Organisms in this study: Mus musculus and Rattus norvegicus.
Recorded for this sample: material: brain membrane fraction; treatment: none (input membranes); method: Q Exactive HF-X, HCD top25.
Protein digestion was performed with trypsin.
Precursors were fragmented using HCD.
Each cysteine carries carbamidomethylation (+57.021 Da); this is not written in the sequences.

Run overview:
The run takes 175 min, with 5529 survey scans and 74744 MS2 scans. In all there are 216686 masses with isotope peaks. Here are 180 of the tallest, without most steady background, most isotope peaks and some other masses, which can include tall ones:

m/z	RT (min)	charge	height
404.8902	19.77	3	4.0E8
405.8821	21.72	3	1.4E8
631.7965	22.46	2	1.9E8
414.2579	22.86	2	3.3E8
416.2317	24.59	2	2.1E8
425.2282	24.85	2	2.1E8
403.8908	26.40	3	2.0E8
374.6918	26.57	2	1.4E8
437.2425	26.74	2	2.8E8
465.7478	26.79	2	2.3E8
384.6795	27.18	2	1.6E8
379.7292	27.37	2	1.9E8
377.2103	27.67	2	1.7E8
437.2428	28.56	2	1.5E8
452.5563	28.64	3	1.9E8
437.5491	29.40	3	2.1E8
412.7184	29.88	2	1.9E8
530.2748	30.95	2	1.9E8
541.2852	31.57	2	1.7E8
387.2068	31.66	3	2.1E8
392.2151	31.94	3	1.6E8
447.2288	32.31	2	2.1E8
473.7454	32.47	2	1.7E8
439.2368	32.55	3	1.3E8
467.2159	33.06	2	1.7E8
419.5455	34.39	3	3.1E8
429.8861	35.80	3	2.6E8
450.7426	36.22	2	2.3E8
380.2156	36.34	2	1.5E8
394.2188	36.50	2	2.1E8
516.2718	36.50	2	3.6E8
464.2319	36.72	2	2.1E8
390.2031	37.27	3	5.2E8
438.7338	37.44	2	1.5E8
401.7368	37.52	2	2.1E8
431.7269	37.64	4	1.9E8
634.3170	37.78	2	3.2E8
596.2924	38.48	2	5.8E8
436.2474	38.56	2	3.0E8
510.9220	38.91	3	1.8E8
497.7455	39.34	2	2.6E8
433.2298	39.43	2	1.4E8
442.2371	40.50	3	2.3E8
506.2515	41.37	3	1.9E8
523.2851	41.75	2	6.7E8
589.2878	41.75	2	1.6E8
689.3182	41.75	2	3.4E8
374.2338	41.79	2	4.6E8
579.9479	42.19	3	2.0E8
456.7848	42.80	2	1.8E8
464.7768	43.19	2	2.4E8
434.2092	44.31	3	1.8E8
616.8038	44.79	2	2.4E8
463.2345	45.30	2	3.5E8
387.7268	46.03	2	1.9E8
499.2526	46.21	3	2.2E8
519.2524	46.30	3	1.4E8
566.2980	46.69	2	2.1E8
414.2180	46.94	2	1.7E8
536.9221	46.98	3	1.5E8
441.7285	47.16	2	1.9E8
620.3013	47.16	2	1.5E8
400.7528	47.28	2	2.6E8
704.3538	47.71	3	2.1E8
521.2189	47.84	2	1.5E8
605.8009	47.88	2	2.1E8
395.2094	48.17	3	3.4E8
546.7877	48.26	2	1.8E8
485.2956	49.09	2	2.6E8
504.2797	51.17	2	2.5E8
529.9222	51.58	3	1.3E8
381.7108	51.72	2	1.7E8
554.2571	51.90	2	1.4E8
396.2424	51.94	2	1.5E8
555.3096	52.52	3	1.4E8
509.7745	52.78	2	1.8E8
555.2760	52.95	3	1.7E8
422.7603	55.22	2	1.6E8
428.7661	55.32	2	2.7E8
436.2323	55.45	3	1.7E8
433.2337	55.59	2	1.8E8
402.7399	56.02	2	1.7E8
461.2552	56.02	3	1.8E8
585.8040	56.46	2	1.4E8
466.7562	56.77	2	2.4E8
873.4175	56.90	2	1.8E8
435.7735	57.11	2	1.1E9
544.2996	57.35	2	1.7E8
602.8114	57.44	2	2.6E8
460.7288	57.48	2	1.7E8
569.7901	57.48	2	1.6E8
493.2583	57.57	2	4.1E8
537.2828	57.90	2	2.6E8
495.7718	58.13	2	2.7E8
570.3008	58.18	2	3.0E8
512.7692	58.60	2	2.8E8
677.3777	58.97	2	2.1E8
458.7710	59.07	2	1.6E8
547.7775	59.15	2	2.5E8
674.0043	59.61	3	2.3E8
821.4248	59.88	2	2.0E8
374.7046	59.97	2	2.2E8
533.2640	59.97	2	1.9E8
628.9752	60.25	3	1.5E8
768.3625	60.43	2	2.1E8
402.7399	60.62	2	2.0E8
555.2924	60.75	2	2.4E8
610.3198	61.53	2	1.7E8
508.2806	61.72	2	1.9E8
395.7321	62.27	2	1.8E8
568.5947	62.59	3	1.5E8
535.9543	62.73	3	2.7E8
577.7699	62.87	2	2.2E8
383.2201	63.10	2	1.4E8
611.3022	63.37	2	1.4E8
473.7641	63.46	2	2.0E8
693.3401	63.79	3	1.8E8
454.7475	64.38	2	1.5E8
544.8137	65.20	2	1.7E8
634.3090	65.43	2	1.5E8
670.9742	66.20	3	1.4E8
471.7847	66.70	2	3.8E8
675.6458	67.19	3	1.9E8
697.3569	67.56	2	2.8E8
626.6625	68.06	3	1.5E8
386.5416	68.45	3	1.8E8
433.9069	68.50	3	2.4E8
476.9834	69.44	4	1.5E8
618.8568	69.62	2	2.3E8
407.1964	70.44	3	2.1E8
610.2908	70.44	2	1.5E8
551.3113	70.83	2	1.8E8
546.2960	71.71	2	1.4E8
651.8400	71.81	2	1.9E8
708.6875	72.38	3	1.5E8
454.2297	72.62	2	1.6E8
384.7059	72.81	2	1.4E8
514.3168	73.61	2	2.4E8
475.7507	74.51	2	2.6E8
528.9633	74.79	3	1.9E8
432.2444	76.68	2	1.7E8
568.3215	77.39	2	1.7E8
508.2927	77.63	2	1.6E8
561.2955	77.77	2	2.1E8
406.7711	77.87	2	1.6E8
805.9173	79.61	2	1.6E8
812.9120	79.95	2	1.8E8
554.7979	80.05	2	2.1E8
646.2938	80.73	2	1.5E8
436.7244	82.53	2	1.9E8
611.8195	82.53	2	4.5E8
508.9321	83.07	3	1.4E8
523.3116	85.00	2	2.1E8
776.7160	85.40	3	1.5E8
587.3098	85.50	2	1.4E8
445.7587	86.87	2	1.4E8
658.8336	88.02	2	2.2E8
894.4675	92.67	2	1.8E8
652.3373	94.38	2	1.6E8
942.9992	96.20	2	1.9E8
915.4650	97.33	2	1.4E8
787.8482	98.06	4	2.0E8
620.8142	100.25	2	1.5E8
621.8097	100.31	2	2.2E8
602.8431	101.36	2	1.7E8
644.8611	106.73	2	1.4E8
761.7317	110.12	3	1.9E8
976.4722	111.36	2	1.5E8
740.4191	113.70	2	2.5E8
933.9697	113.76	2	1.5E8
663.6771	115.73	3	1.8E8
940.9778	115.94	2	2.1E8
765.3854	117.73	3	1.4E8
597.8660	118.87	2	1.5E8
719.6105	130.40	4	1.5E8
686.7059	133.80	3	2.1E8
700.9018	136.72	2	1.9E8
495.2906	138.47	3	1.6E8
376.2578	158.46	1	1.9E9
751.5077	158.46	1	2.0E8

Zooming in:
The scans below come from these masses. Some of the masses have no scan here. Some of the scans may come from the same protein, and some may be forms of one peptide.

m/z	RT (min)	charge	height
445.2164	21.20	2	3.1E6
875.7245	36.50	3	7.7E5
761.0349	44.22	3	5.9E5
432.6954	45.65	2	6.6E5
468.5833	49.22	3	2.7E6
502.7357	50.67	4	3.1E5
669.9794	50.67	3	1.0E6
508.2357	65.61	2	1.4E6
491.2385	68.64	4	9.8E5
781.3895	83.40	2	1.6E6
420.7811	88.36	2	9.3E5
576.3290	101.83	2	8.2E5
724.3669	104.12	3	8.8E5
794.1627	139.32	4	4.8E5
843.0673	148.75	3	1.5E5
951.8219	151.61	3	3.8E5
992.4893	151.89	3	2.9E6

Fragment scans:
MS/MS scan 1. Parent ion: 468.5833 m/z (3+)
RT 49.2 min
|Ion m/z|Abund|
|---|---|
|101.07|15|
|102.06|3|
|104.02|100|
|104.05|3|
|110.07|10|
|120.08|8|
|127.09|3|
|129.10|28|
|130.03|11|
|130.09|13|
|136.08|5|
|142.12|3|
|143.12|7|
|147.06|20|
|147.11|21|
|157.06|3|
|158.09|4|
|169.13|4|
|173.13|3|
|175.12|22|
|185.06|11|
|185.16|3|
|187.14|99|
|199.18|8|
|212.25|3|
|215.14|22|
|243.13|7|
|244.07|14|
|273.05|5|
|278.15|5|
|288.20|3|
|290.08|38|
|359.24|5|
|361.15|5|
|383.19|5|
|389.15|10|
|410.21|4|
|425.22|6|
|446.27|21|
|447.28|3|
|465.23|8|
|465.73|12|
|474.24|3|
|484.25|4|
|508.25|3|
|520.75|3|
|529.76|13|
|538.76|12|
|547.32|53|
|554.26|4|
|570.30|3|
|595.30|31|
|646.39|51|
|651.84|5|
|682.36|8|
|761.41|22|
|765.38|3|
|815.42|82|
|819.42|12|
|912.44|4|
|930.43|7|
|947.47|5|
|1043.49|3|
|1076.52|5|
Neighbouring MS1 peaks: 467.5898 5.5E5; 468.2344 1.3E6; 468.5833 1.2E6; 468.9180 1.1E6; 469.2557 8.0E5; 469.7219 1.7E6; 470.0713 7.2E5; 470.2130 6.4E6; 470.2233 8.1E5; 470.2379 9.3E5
Labelled peaks:
- y1, 147.11
- y2, 278.15
- y3, 425.22
- y4, 554.26
- y5, 682.36
- y6, 819.42
- y6^2, 410.21
- y7, 947.47
- y7^2, 474.24
- y8, 1076.52
- y8^2, 538.76
- y9^2, 595.30
- y10^2, 651.84
- b2, 215.14
- y1-H2O, 129.10
- y1-NH3, 130.09
- y7-H2O^2, 465.23
- y7-NH3^2, 465.73
- y8-H2O^2, 529.76
- a2, 187.14
- IEQH internal, 508.25
- imm. Q, 101.07
- imm. E, 102.06
- imm. M, 104.05
- imm. H, 110.07
- imm. F, 120.08
Best match: TLIEQHKEFMK - 0.99
Source protein: Dystonin (Dst, Q91ZU6)

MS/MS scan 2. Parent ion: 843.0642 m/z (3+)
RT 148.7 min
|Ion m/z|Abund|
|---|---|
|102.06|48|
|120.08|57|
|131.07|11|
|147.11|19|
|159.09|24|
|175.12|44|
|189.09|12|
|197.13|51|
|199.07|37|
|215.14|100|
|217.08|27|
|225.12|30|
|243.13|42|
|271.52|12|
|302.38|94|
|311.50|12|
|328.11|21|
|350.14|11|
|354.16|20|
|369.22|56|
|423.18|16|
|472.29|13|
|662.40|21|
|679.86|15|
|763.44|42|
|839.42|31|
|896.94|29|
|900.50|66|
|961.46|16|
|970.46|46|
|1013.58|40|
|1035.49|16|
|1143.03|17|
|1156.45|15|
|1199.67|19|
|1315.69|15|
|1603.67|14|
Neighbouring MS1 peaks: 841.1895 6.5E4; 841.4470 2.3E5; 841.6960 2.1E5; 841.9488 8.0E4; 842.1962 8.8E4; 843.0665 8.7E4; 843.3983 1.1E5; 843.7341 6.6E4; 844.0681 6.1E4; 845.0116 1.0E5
Labelled peaks:
- y1, 175.12
- y5, 662.40
- y6, 763.44
- y7, 900.50
- y8, 1013.58
- y9, 1199.67
- y13^2, 839.42
- y14^2, 896.94
- y15^2, 970.46
- y18^2, 1143.03
- b2, 243.13
- y15-H2O^2, 961.46
- b2-H2O, 225.12
- b3-H2O, 354.16
- a1, 102.06
- a2, 215.14
- ES-CO internal, 189.09
- ES-H2O internal, 199.07
- ES internal, 217.08
- FDS internal, 350.14
- imm. F, 120.08
- imm. W, 159.09
Best match: ELESEFDSFEDWLHTFNLLR - 0.99
Source protein: Otoferlin (Otof, Q9ESF1)

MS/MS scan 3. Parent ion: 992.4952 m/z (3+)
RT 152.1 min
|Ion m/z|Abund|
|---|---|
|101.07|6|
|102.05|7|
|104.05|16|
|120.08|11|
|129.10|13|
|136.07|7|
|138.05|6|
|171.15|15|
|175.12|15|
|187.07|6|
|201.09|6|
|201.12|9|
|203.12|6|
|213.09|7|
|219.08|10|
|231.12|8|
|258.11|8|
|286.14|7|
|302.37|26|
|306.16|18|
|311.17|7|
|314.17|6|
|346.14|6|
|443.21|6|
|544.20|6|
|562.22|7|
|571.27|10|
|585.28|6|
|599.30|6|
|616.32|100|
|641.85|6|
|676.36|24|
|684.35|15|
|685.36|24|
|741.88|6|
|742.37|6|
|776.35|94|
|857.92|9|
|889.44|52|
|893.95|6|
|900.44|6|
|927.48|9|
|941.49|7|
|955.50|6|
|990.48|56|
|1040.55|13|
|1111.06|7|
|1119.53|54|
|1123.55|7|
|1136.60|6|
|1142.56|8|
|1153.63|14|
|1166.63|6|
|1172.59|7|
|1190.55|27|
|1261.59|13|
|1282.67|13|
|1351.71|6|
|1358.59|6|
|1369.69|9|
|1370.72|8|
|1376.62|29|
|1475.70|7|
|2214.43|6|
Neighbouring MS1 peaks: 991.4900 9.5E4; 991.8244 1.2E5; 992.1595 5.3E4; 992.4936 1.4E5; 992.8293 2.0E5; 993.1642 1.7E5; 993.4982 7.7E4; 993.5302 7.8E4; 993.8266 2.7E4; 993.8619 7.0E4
Labelled peaks:
- y1, 175.12
- y2, 306.16
- y3^2, 203.12
- y5, 616.32
- y6, 776.35
- y7, 889.44
- y8, 990.48
- y9, 1119.53
- y10, 1190.55
- y11, 1261.59
- y12, 1376.62
- y13, 1475.70
- b3, 314.17
- b4, 443.21
- b5, 571.27
- b6, 684.35
- b8, 927.48
- b9, 1040.55
- b10, 1153.63
- b11, 1282.67
- b11^2, 641.85
- b12, 1369.69
- b12^2, 685.36
- b15^2, 857.92
- y5-NH3, 599.30
- y12-H2O, 1358.59
- b10-NH3, 1136.60
- b12-H2O, 1351.71
- b12-H2O^2, 676.36
- b13-H2O^2, 741.88
- b13-NH3^2, 742.37
- a2, 171.15
- DA internal, 187.07
- AE internal, 201.09
- SM internal, 219.08
- MV internal, 231.12
- EQ internal, 258.11
- VDA internal, 286.14
- PNV internal, 311.17
- MVD internal, 346.14
- imm. Q, 101.07
- imm. E, 102.05
- imm. M, 104.05
Best match: VVDEQLKDLLESMVDAAETLCPNVMR - 0.90
Source protein: F-actin-uncapping protein LRRC16A (Carmil1, Q6EDY6)

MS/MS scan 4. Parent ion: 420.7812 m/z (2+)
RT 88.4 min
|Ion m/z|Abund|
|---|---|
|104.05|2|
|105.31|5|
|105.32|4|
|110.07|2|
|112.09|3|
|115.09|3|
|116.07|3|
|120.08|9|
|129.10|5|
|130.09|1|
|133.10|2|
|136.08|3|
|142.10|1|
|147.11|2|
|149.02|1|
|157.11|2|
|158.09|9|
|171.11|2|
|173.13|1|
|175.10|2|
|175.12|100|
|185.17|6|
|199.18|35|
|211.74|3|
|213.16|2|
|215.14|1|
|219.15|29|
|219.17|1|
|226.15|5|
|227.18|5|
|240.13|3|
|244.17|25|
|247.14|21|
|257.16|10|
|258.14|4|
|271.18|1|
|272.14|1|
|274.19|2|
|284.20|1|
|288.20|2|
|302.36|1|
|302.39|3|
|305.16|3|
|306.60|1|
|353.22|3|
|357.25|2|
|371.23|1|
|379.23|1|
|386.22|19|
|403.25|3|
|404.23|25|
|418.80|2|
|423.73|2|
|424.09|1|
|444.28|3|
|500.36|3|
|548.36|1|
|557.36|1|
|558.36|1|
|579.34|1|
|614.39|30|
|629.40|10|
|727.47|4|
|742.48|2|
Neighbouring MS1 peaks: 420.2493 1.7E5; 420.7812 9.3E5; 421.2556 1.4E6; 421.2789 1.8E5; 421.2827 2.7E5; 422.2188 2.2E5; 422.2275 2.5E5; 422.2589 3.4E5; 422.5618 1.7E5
Labelled peaks:
- y1, 147.11
- y2, 244.17
- y3, 357.25
- y4, 444.28
- y5, 557.36
- y6, 614.39
- y7, 727.47
- b2, 227.18
- b3, 284.20
- y1-H2O, 129.10
- y1-NH3, 130.09
- y2-H2O, 226.15
- a2, 199.18
- GIS-H2O internal, 240.13
- GIS internal, 258.14
- IGIS internal, 371.23
Best match: LIGISLPK - 0.98
Source protein: Receptor-type tyrosine-protein phosphatase eta (Ptprj, Q64455)

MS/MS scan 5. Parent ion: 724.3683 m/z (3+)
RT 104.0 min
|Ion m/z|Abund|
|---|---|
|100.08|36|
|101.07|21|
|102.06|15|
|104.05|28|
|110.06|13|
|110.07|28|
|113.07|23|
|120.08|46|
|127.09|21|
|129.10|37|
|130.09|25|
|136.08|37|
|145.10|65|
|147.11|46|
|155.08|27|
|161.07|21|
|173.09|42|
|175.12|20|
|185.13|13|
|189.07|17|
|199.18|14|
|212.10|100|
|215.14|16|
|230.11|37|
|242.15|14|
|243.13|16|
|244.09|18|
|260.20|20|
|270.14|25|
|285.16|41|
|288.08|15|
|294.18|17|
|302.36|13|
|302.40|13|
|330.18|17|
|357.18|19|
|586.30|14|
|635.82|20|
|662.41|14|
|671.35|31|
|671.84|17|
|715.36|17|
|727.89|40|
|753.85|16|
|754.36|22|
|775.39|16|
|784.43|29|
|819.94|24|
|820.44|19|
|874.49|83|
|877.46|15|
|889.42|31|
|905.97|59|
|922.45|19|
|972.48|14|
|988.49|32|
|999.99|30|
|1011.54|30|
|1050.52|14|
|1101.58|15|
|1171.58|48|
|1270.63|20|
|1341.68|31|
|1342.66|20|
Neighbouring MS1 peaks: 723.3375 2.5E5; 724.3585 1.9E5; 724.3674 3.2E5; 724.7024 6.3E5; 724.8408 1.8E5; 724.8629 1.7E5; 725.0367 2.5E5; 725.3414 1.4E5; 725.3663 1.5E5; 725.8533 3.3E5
Labelled peaks:
- y1, 147.11
- y2, 260.20
- y6, 662.41
- y8, 874.49
- y9, 1011.54
- y10, 1171.58
- y10^2, 586.30
- y11, 1270.63
- y11^2, 635.82
- y12, 1341.68
- y12^2, 671.35
- y13^2, 727.89
- y14^2, 784.43
- y15^2, 819.94
- y16^2, 877.46
- y17^2, 905.97
- y19^2, 999.99
- y20^2, 1050.52
- b2, 173.09
- b3, 230.11
- y1-H2O, 129.10
- y1-NH3, 130.09
- b2-H2O, 155.08
- b3-H2O, 212.10
- a2, 145.10
- GM-CO internal, 161.07
- AL internal, 185.13
- GM internal, 189.07
- IT internal, 215.14
- GDA internal, 244.09
- GDAL internal, 357.18
- imm. M, 104.05
- imm. H, 110.07
- y12^2 iso1, 671.84
- y15^2 iso1, 820.44
- y12 iso1, 1342.66
Best match: ATGMGDALLAVCHPDSITTIK - 0.99
Source protein: Dystonin (Dst, Q91ZU6)

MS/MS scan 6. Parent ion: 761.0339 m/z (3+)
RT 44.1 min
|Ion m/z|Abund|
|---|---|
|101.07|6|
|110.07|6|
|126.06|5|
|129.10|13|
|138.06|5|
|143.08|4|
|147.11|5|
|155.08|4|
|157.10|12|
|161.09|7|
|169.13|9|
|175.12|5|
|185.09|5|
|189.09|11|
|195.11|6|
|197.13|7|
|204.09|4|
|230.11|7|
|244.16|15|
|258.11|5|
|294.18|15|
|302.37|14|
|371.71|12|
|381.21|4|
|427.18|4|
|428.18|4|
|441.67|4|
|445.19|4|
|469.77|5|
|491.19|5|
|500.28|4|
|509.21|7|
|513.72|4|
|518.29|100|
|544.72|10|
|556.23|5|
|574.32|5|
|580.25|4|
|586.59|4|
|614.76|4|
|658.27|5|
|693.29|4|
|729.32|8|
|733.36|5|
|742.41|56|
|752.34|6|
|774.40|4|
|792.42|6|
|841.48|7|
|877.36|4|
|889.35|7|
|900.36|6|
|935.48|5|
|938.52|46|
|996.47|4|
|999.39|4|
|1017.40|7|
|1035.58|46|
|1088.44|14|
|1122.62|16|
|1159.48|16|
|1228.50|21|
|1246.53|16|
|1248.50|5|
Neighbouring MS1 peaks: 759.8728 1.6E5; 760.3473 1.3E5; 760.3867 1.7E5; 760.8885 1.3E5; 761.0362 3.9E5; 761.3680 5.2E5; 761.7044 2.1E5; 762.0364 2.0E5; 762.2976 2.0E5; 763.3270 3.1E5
Labelled peaks:
- y1, 147.11
- y2, 244.16
- y6, 574.32
- y8, 742.41
- y8^2, 371.71
- y9, 841.48
- y10, 938.52
- y10^2, 469.77
- y11, 1035.58
- y11^2, 518.29
- y12, 1122.62
- b2, 189.09
- b7, 658.27
- b8, 729.32
- b9, 889.35
- b9^2, 445.19
- b10, 1017.40
- b10^2, 509.21
- b11, 1088.44
- b11^2, 544.72
- b12, 1159.48
- b12^2, 580.25
- b13, 1246.53
- y1-H2O, 129.10
- b3-H2O, 258.11
- b10-H2O, 999.39
- b13-H2O, 1228.50
- b13-H2O^2, 614.76
- a2, 161.09
- AA internal, 143.08
- SP-CO internal, 157.10
- PV-CO internal, 169.13
- SP internal, 185.09
- PP internal, 195.11
- PV internal, 197.13
- AAS internal, 230.11
- PPV internal, 294.18
- SPPV internal, 381.21
- imm. Q, 101.07
- imm. H, 110.07
Best match: STSASSHACQAASPPVPAAASTPK - 0.99
Source protein: Dystonin (Dst, Q91ZU6)

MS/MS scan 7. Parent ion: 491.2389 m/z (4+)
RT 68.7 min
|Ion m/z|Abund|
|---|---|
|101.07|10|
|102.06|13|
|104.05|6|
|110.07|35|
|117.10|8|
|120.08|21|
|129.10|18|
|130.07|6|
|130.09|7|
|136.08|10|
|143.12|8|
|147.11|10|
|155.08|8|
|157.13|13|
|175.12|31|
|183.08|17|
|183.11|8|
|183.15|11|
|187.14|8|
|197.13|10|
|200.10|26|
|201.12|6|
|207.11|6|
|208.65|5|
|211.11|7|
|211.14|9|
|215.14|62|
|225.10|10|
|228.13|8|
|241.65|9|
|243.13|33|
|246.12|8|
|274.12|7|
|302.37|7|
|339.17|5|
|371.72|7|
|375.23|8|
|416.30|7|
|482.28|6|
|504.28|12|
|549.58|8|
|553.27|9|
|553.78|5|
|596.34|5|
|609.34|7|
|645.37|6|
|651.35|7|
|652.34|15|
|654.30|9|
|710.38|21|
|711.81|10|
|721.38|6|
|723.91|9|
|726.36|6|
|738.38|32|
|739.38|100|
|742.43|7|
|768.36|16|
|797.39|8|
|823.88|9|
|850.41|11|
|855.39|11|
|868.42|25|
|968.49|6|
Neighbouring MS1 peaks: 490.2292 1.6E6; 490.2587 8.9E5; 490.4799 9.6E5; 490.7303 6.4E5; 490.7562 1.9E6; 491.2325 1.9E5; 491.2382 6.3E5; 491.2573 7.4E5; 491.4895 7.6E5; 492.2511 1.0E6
Labelled peaks: none made
Best match: no confident match

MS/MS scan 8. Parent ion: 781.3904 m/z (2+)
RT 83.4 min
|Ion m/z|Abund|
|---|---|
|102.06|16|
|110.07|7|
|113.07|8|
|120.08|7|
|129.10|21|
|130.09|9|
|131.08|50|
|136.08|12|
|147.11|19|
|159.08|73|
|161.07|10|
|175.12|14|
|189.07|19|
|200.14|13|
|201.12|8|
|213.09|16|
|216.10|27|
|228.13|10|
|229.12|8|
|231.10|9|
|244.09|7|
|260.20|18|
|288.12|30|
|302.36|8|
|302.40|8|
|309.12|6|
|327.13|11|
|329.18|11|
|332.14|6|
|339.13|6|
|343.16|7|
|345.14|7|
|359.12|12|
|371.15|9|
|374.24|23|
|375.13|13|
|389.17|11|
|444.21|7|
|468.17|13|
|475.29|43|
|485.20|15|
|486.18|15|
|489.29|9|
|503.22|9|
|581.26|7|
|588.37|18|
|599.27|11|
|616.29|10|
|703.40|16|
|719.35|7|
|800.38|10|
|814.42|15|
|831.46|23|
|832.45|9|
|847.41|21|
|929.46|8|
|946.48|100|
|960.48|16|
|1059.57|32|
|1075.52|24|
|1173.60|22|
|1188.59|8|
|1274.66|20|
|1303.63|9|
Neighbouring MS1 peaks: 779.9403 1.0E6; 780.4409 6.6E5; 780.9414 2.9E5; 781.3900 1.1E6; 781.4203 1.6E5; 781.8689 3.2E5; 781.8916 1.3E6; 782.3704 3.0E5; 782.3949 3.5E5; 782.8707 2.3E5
Labelled peaks:
- y1, 147.11
- y2, 260.20
- y3, 374.24
- y4, 475.29
- y5, 588.37
- y6, 703.40
- y7, 831.46
- y8, 946.48
- y9, 1059.57
- y10, 1173.60
- y11, 1274.66
- b2, 159.08
- b3, 288.12
- b4, 389.17
- b5, 503.22
- b6, 616.29
- y1-H2O, 129.10
- y1-NH3, 130.09
- y7-NH3, 814.42
- y8-NH3, 929.46
- b4-H2O, 371.15
- b5-H2O, 485.20
- b5-NH3, 486.18
- b6-NH3, 599.27
- a2, 131.08
- NI-CO internal, 200.14
- ID-CO internal, 201.12
- ET-H2O internal, 213.09
- TN internal, 216.10
- NI internal, 228.13
- ID internal, 229.12
- ET internal, 231.10
- DQ internal, 244.09
- ETN-H2O internal, 327.13
- TNI internal, 329.18
- NID internal, 343.16
- ETN internal, 345.14
- DQD internal, 359.12
- TNID internal, 444.21
- imm. E, 102.06
- y7 iso1, 832.45
Best match: SAETNIDQDITNLK - 0.99
Source protein: Dystonin (Dst, Q91ZU6)

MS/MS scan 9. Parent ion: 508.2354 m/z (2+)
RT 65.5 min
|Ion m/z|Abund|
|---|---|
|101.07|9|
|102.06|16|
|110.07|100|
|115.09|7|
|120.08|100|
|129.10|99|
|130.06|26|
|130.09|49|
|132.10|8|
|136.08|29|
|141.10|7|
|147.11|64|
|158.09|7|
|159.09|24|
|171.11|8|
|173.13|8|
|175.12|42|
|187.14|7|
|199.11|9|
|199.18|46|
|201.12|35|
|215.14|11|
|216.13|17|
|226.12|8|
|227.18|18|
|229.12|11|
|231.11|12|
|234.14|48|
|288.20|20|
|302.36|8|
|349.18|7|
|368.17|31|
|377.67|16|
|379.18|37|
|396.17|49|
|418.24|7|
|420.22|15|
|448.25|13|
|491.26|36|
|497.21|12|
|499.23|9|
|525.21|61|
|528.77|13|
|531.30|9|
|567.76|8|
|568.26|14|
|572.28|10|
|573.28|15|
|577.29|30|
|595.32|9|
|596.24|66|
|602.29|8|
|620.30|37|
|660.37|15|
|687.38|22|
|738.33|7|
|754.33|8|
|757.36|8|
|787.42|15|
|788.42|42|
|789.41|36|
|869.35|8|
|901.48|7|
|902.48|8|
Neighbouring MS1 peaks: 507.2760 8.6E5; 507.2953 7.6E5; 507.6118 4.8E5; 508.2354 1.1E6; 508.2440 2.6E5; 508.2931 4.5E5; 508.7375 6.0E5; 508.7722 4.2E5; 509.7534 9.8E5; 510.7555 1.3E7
Labelled peaks:
- y1, 147.11
- y2, 234.14
- y3, 420.22
- y4, 491.26
- y5, 620.30
- y6, 757.36
- y6^2, 379.18
- b3, 396.17
- b4, 525.21
- b5, 596.24
- b7, 869.35
- y1-H2O, 129.10
- y1-NH3, 130.09
- y2-H2O, 216.13
- y5-H2O, 602.29
- a2, 231.11
- a3, 368.17
- a4, 497.21
- imm. Q, 101.07
- imm. E, 102.06
- imm. H, 110.07
- imm. F, 120.08
- imm. W, 159.09
Best match: (pyro)-QFHEAWSK - 0.99
Source protein: Dystonin (Dst, Q91ZU6)

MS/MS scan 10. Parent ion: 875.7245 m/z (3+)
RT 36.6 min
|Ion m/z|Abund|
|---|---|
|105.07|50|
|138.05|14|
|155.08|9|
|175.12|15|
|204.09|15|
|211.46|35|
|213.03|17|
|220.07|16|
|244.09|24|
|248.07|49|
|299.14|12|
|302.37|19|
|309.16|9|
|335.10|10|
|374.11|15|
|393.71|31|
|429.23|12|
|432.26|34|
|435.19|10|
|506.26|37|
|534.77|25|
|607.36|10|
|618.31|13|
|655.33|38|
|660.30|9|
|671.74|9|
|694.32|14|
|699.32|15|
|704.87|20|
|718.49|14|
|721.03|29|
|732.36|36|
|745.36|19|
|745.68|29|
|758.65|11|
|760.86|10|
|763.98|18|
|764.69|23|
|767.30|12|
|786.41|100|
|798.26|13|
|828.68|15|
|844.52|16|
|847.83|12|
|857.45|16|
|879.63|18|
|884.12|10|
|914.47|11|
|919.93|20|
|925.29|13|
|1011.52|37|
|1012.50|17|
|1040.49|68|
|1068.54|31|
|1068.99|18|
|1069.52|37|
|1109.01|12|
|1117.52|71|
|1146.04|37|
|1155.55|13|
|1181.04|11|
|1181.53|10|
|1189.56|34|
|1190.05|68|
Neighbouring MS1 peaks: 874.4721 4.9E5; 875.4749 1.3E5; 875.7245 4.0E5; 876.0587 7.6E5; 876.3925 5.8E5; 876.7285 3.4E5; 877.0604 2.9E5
Labelled peaks:
- y1, 175.12
- y3, 432.26
- y5, 618.31
- y7, 786.41
- y7^2, 393.71
- y8, 857.45
- y8^2, 429.23
- y9, 914.47
- y10, 1011.52
- y10^2, 506.26
- y11, 1068.54
- y11^2, 534.77
- y14^2, 655.33
- y16^2, 732.36
- y17^2, 760.86
- y21^2, 919.93
- y24^2, 1040.49
- y25^2, 1068.99
- y26^2, 1117.52
- y27^2, 1146.04
- y28^2, 1189.56
- b2, 248.07
- b3, 335.10
- y26-NH3^2, 1109.01
- y28-NH3^2, 1181.04
- b4-H2O, 374.11
- a2, 220.07
- GP internal, 155.08
- SGPG internal, 299.14
- y28-NH3^2 iso1, 1181.53
- y28^2 iso1, 1190.05
Best match: SCSGPGPGSSSGSGPGPGSGPGAPAADKER - 0.99
Source protein: Ankyrin repeat- and BTB/POZ domain-containing protein 3 (Abtb3, Q6GQW0)

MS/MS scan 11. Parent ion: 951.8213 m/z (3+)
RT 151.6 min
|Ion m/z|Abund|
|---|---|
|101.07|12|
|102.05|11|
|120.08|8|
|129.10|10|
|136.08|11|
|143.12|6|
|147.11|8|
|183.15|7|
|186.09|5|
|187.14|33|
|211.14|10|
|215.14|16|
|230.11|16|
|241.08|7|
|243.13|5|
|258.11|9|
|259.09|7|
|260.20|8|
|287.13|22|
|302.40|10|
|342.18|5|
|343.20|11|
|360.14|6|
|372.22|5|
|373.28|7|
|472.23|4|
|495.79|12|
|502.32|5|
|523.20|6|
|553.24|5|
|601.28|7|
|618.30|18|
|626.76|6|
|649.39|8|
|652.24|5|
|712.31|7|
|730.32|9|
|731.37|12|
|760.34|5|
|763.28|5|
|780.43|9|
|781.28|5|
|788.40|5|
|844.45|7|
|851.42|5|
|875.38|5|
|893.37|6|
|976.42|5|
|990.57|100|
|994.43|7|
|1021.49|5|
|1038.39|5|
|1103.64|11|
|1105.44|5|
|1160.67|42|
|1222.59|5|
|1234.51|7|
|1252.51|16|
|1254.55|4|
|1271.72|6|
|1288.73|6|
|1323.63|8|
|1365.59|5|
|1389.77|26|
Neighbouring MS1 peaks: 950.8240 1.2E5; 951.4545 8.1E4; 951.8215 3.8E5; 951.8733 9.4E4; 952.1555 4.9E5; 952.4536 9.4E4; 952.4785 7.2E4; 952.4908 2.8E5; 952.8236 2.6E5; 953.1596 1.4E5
Labelled peaks:
- y1, 147.11
- y2, 260.20
- y3, 373.28
- y3^2, 187.14
- y4, 502.32
- y5, 649.39
- y6, 780.43
- y8, 990.57
- y8^2, 495.79
- y9, 1103.64
- y10, 1160.67
- y11, 1288.73
- y12, 1389.77
- b2, 215.14
- b3, 343.20
- b4, 472.23
- b5, 601.28
- b6, 730.32
- b7, 893.37
- b8, 994.43
- b10, 1252.51
- b11, 1365.59
- y1-H2O, 129.10
- b6-H2O, 712.31
- b7-H2O, 875.38
- b8-H2O, 976.42
- b10-H2O, 1234.51
- LP-CO internal, 183.15
- QG internal, 186.09
- LP internal, 211.14
- TQ internal, 230.11
- EE-H2O internal, 241.08
- EL internal, 243.13
- QE internal, 258.11
- EE internal, 259.09
- TQG internal, 287.13
- PLM internal, 342.18
- TEE internal, 360.14
- EEYT internal, 523.20
- PLMFE internal, 618.30
- PLMFEI internal, 731.37
- imm. Q, 101.07
- imm. E, 102.05
- imm. F, 120.08
- imm. Y, 136.08
Best match: TIQEEEYTEELVTQGLPLMFEILK - 0.99
Source protein: Ankyrin repeat- and BTB/POZ domain-containing protein 3 (Abtb3, Q6GQW0)

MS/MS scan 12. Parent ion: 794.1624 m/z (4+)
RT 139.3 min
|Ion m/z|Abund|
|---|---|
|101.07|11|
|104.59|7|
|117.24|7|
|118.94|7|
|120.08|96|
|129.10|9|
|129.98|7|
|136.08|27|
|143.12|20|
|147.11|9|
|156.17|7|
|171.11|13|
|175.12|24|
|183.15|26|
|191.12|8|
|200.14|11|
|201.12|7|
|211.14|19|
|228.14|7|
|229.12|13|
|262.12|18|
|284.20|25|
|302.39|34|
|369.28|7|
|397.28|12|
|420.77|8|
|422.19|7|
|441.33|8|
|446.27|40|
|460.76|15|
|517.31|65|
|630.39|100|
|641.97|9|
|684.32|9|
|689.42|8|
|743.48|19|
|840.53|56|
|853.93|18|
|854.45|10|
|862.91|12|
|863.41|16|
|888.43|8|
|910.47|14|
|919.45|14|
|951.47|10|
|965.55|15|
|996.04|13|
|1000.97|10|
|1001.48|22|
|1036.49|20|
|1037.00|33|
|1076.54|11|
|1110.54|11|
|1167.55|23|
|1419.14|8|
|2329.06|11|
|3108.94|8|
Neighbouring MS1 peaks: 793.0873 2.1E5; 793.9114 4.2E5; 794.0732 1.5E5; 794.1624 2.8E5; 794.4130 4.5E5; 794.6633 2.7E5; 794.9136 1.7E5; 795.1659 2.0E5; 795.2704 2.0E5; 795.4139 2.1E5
Labelled peaks:
- y1, 175.12
- y4, 446.27
- y5, 517.31
- y6, 630.39
- y7, 743.48
- y8, 840.53
- y8^2, 420.77
- b2, 171.11
- b3, 284.20
- b4, 397.28
- b15^2, 862.91
- b16^2, 919.45
- b17^2, 1000.97
- b18^2, 1036.49
- a2, 143.12
- a4, 369.28
- PL-CO internal, 183.15
- PL internal, 211.14
- FN internal, 262.12
- imm. Q, 101.07
- imm. F, 120.08
- imm. Y, 136.08
- b15^2 iso1, 863.41
- b17^2 iso1, 1001.48
- b18^2 iso1, 1037.00
Best match: GILLQANSDKDMHDWLYAFNPLLAGTIR selected as M+1 - 0.85
Source protein: Kinesin-like protein KIF1A (Kif1a, P33173)

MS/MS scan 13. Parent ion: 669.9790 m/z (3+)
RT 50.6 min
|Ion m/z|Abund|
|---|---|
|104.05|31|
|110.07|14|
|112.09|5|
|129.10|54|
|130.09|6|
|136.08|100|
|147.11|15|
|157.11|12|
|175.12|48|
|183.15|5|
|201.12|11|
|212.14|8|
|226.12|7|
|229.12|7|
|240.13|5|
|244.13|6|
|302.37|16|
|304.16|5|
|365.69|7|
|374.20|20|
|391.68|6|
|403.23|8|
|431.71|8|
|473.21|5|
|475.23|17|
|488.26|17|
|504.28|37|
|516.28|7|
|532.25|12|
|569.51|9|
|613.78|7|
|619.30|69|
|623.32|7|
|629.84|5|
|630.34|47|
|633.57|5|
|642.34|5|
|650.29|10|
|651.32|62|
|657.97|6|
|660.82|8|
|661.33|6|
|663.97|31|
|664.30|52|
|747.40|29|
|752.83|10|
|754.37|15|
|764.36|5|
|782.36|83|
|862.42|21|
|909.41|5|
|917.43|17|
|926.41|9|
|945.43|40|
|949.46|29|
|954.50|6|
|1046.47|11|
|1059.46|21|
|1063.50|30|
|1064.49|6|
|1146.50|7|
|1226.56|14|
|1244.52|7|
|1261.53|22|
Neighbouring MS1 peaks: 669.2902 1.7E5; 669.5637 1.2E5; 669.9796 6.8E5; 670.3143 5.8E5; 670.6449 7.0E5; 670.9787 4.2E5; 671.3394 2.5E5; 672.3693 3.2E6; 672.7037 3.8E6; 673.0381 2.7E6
Labelled peaks:
- y1, 175.12
- y2, 304.16
- y3, 403.23
- y4, 504.28
- y5, 619.30
- y6, 747.40
- y6^2, 374.20
- y7, 862.42
- y7^2, 431.71
- y8, 949.46
- y8^2, 475.23
- y9, 1063.50
- y9^2, 532.25
- y10, 1226.56
- y10^2, 613.78
- y15^2, 926.41
- b4, 488.26
- b5, 651.32
- b6, 782.36
- b6^2, 391.68
- b7, 945.43
- b8, 1059.46
- b9, 1146.50
- b10, 1261.53
- b12^2, 752.83
- y1-H2O, 157.11
- y4-NH3^2, 244.13
- y6-NH3^2, 365.69
- y9-NH3, 1046.47
- b6-H2O, 764.36
- a5, 623.32
- a6, 754.37
- a7, 917.43
- prec-H2O^3, 663.97
- prec-NH3^3, 664.30
- TV internal, 201.12
- VE internal, 229.12
- imm. M, 104.05
- imm. R-NH3, 112.09
- imm. Y, 136.08
- y9 iso1, 1064.49
Best match: RPYAYMYNSDKDTVER - 0.99
Source protein: Kinesin-like protein KIF1A (Kif1a, P33173)

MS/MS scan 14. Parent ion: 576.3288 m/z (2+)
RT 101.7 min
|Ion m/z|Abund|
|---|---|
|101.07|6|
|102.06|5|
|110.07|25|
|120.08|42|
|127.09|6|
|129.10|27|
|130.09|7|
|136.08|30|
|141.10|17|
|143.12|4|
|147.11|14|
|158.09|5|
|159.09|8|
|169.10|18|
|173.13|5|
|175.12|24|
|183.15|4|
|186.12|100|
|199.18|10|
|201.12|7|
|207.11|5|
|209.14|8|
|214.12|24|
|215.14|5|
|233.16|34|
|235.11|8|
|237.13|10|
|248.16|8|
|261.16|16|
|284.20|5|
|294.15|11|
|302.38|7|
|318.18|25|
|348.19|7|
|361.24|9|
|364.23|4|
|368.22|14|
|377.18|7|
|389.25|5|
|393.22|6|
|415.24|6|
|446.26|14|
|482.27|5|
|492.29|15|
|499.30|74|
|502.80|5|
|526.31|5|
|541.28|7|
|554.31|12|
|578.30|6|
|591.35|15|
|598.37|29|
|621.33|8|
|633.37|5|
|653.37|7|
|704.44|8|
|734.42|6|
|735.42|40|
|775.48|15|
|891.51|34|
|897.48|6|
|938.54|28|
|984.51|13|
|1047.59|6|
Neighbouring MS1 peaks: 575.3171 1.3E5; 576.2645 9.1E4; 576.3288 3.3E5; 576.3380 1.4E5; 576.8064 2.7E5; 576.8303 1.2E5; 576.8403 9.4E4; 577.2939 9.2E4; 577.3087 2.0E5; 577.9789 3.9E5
Labelled peaks:
- y1, 147.11
- y2, 248.16
- y3, 361.24
- y4, 492.29
- y5, 591.35
- y6, 704.44
- y7, 775.48
- y8, 938.54
- b2, 214.12
- b3, 377.18
- y1-H2O, 129.10
- y1-NH3, 130.09
- a2, 186.12
- AIV internal, 284.20
- YAI internal, 348.19
- AIVM internal, 415.24
- imm. Y, 136.08
Best match: NVYAIVMLTK - 0.99
Source protein: Receptor-type tyrosine-protein phosphatase eta (Ptprj, Q64455)
Probable co-eluting peptide: APSYIEIFGR, charge 2, m/z 576.81; its peaks: b2 169.10, y1 175.12, y5 621.33, y6 734.42, y7 897.48, y8 984.51

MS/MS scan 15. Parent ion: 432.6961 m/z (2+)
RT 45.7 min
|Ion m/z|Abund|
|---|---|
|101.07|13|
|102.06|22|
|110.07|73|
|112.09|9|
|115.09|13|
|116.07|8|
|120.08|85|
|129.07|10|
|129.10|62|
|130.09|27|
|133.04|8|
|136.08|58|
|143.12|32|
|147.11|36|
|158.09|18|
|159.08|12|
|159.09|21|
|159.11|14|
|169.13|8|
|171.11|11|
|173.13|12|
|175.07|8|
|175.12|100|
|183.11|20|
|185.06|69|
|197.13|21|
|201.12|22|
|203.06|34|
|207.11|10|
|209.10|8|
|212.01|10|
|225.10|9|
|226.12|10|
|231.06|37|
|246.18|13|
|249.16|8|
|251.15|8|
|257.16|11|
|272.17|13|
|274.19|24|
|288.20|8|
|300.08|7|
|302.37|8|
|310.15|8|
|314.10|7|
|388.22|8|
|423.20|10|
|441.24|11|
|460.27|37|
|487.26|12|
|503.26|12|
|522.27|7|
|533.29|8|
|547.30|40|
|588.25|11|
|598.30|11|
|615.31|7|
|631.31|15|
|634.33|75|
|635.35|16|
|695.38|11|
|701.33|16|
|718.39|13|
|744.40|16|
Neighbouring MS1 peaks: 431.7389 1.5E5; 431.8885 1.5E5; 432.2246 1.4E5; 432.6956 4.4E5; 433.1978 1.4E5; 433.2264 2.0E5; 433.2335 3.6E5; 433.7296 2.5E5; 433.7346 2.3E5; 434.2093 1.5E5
Labelled peaks:
- y1, 175.12
- y2, 274.19
- y3, 460.27
- y4, 547.30
- y5, 634.33
- b2, 231.06
- y1-NH3, 158.09
- y2-NH3, 257.16
- b3-H2O, 300.08
- a2, 203.06
- imm. R-NH3, 112.09
- imm. W, 159.09
Best match: DDSSWVR - 0.90
Source protein: Dystonin (Dst, Q91ZU6)

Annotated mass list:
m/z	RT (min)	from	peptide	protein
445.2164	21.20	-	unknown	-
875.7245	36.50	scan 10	SCSGPGPGSSSGSGPGPGSGPGAPAADKER	Abtb3
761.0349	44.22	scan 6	STSASSHACQAASPPVPAAASTPK	Dst
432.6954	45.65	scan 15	DDSSWVR	Dst
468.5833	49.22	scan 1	TLIEQHKEFMK	Dst
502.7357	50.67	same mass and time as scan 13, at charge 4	RPYAYMYNSDKDTVER	Kif1a
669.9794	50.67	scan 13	RPYAYMYNSDKDTVER	Kif1a
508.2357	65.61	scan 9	(pyro)-QFHEAWSK	Dst
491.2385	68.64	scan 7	unknown	-
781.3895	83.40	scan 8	SAETNIDQDITNLK	Dst
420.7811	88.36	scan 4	LIGISLPK	Ptprj
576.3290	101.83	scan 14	NVYAIVMLTK	Ptprj
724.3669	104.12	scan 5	ATGMGDALLAVCHPDSITTIK	Dst
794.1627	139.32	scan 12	GILLQANSDKDMHDWLYAFNPLLAGTIR selected as M+1	Kif1a
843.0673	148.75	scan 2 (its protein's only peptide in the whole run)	ELESEFDSFEDWLHTFNLLR	Otof (rests on one peptide)
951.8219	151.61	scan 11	TIQEEEYTEELVTQGLPLMFEILK	Abtb3
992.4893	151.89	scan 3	VVDEQLKDLLESMVDAAETLCPNVMR	Carmil1

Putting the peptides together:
- Scans 1, 5, 6, 8, 9 and 15: 6 peptides of Dystonin (Dst, Q91ZU6). These scans cover residues 6382-6395, 6530-6537, 6709-6715, 6782-6792, 6804-6824 and 7242-7265 of its 7393 residues.
- Scans 4 and 14: 2 peptides of Receptor-type tyrosine-protein phosphatase eta (Ptprj, Q64455). These scans cover residues 951-958 and 1032-1041 of its 1238 residues.
- Scans 10 and 11: 2 peptides of Ankyrin repeat- and BTB/POZ domain-containing protein 3 (Abtb3, Q6GQW0). These scans cover residues 260-289 and 856-879 of its 1109 residues.
- Scans 12 and 13: 2 peptides of Kinesin-like protein KIF1A (Kif1a, P33173). These scans cover residues 1606-1621 and 1655-1682 of its 1695 residues.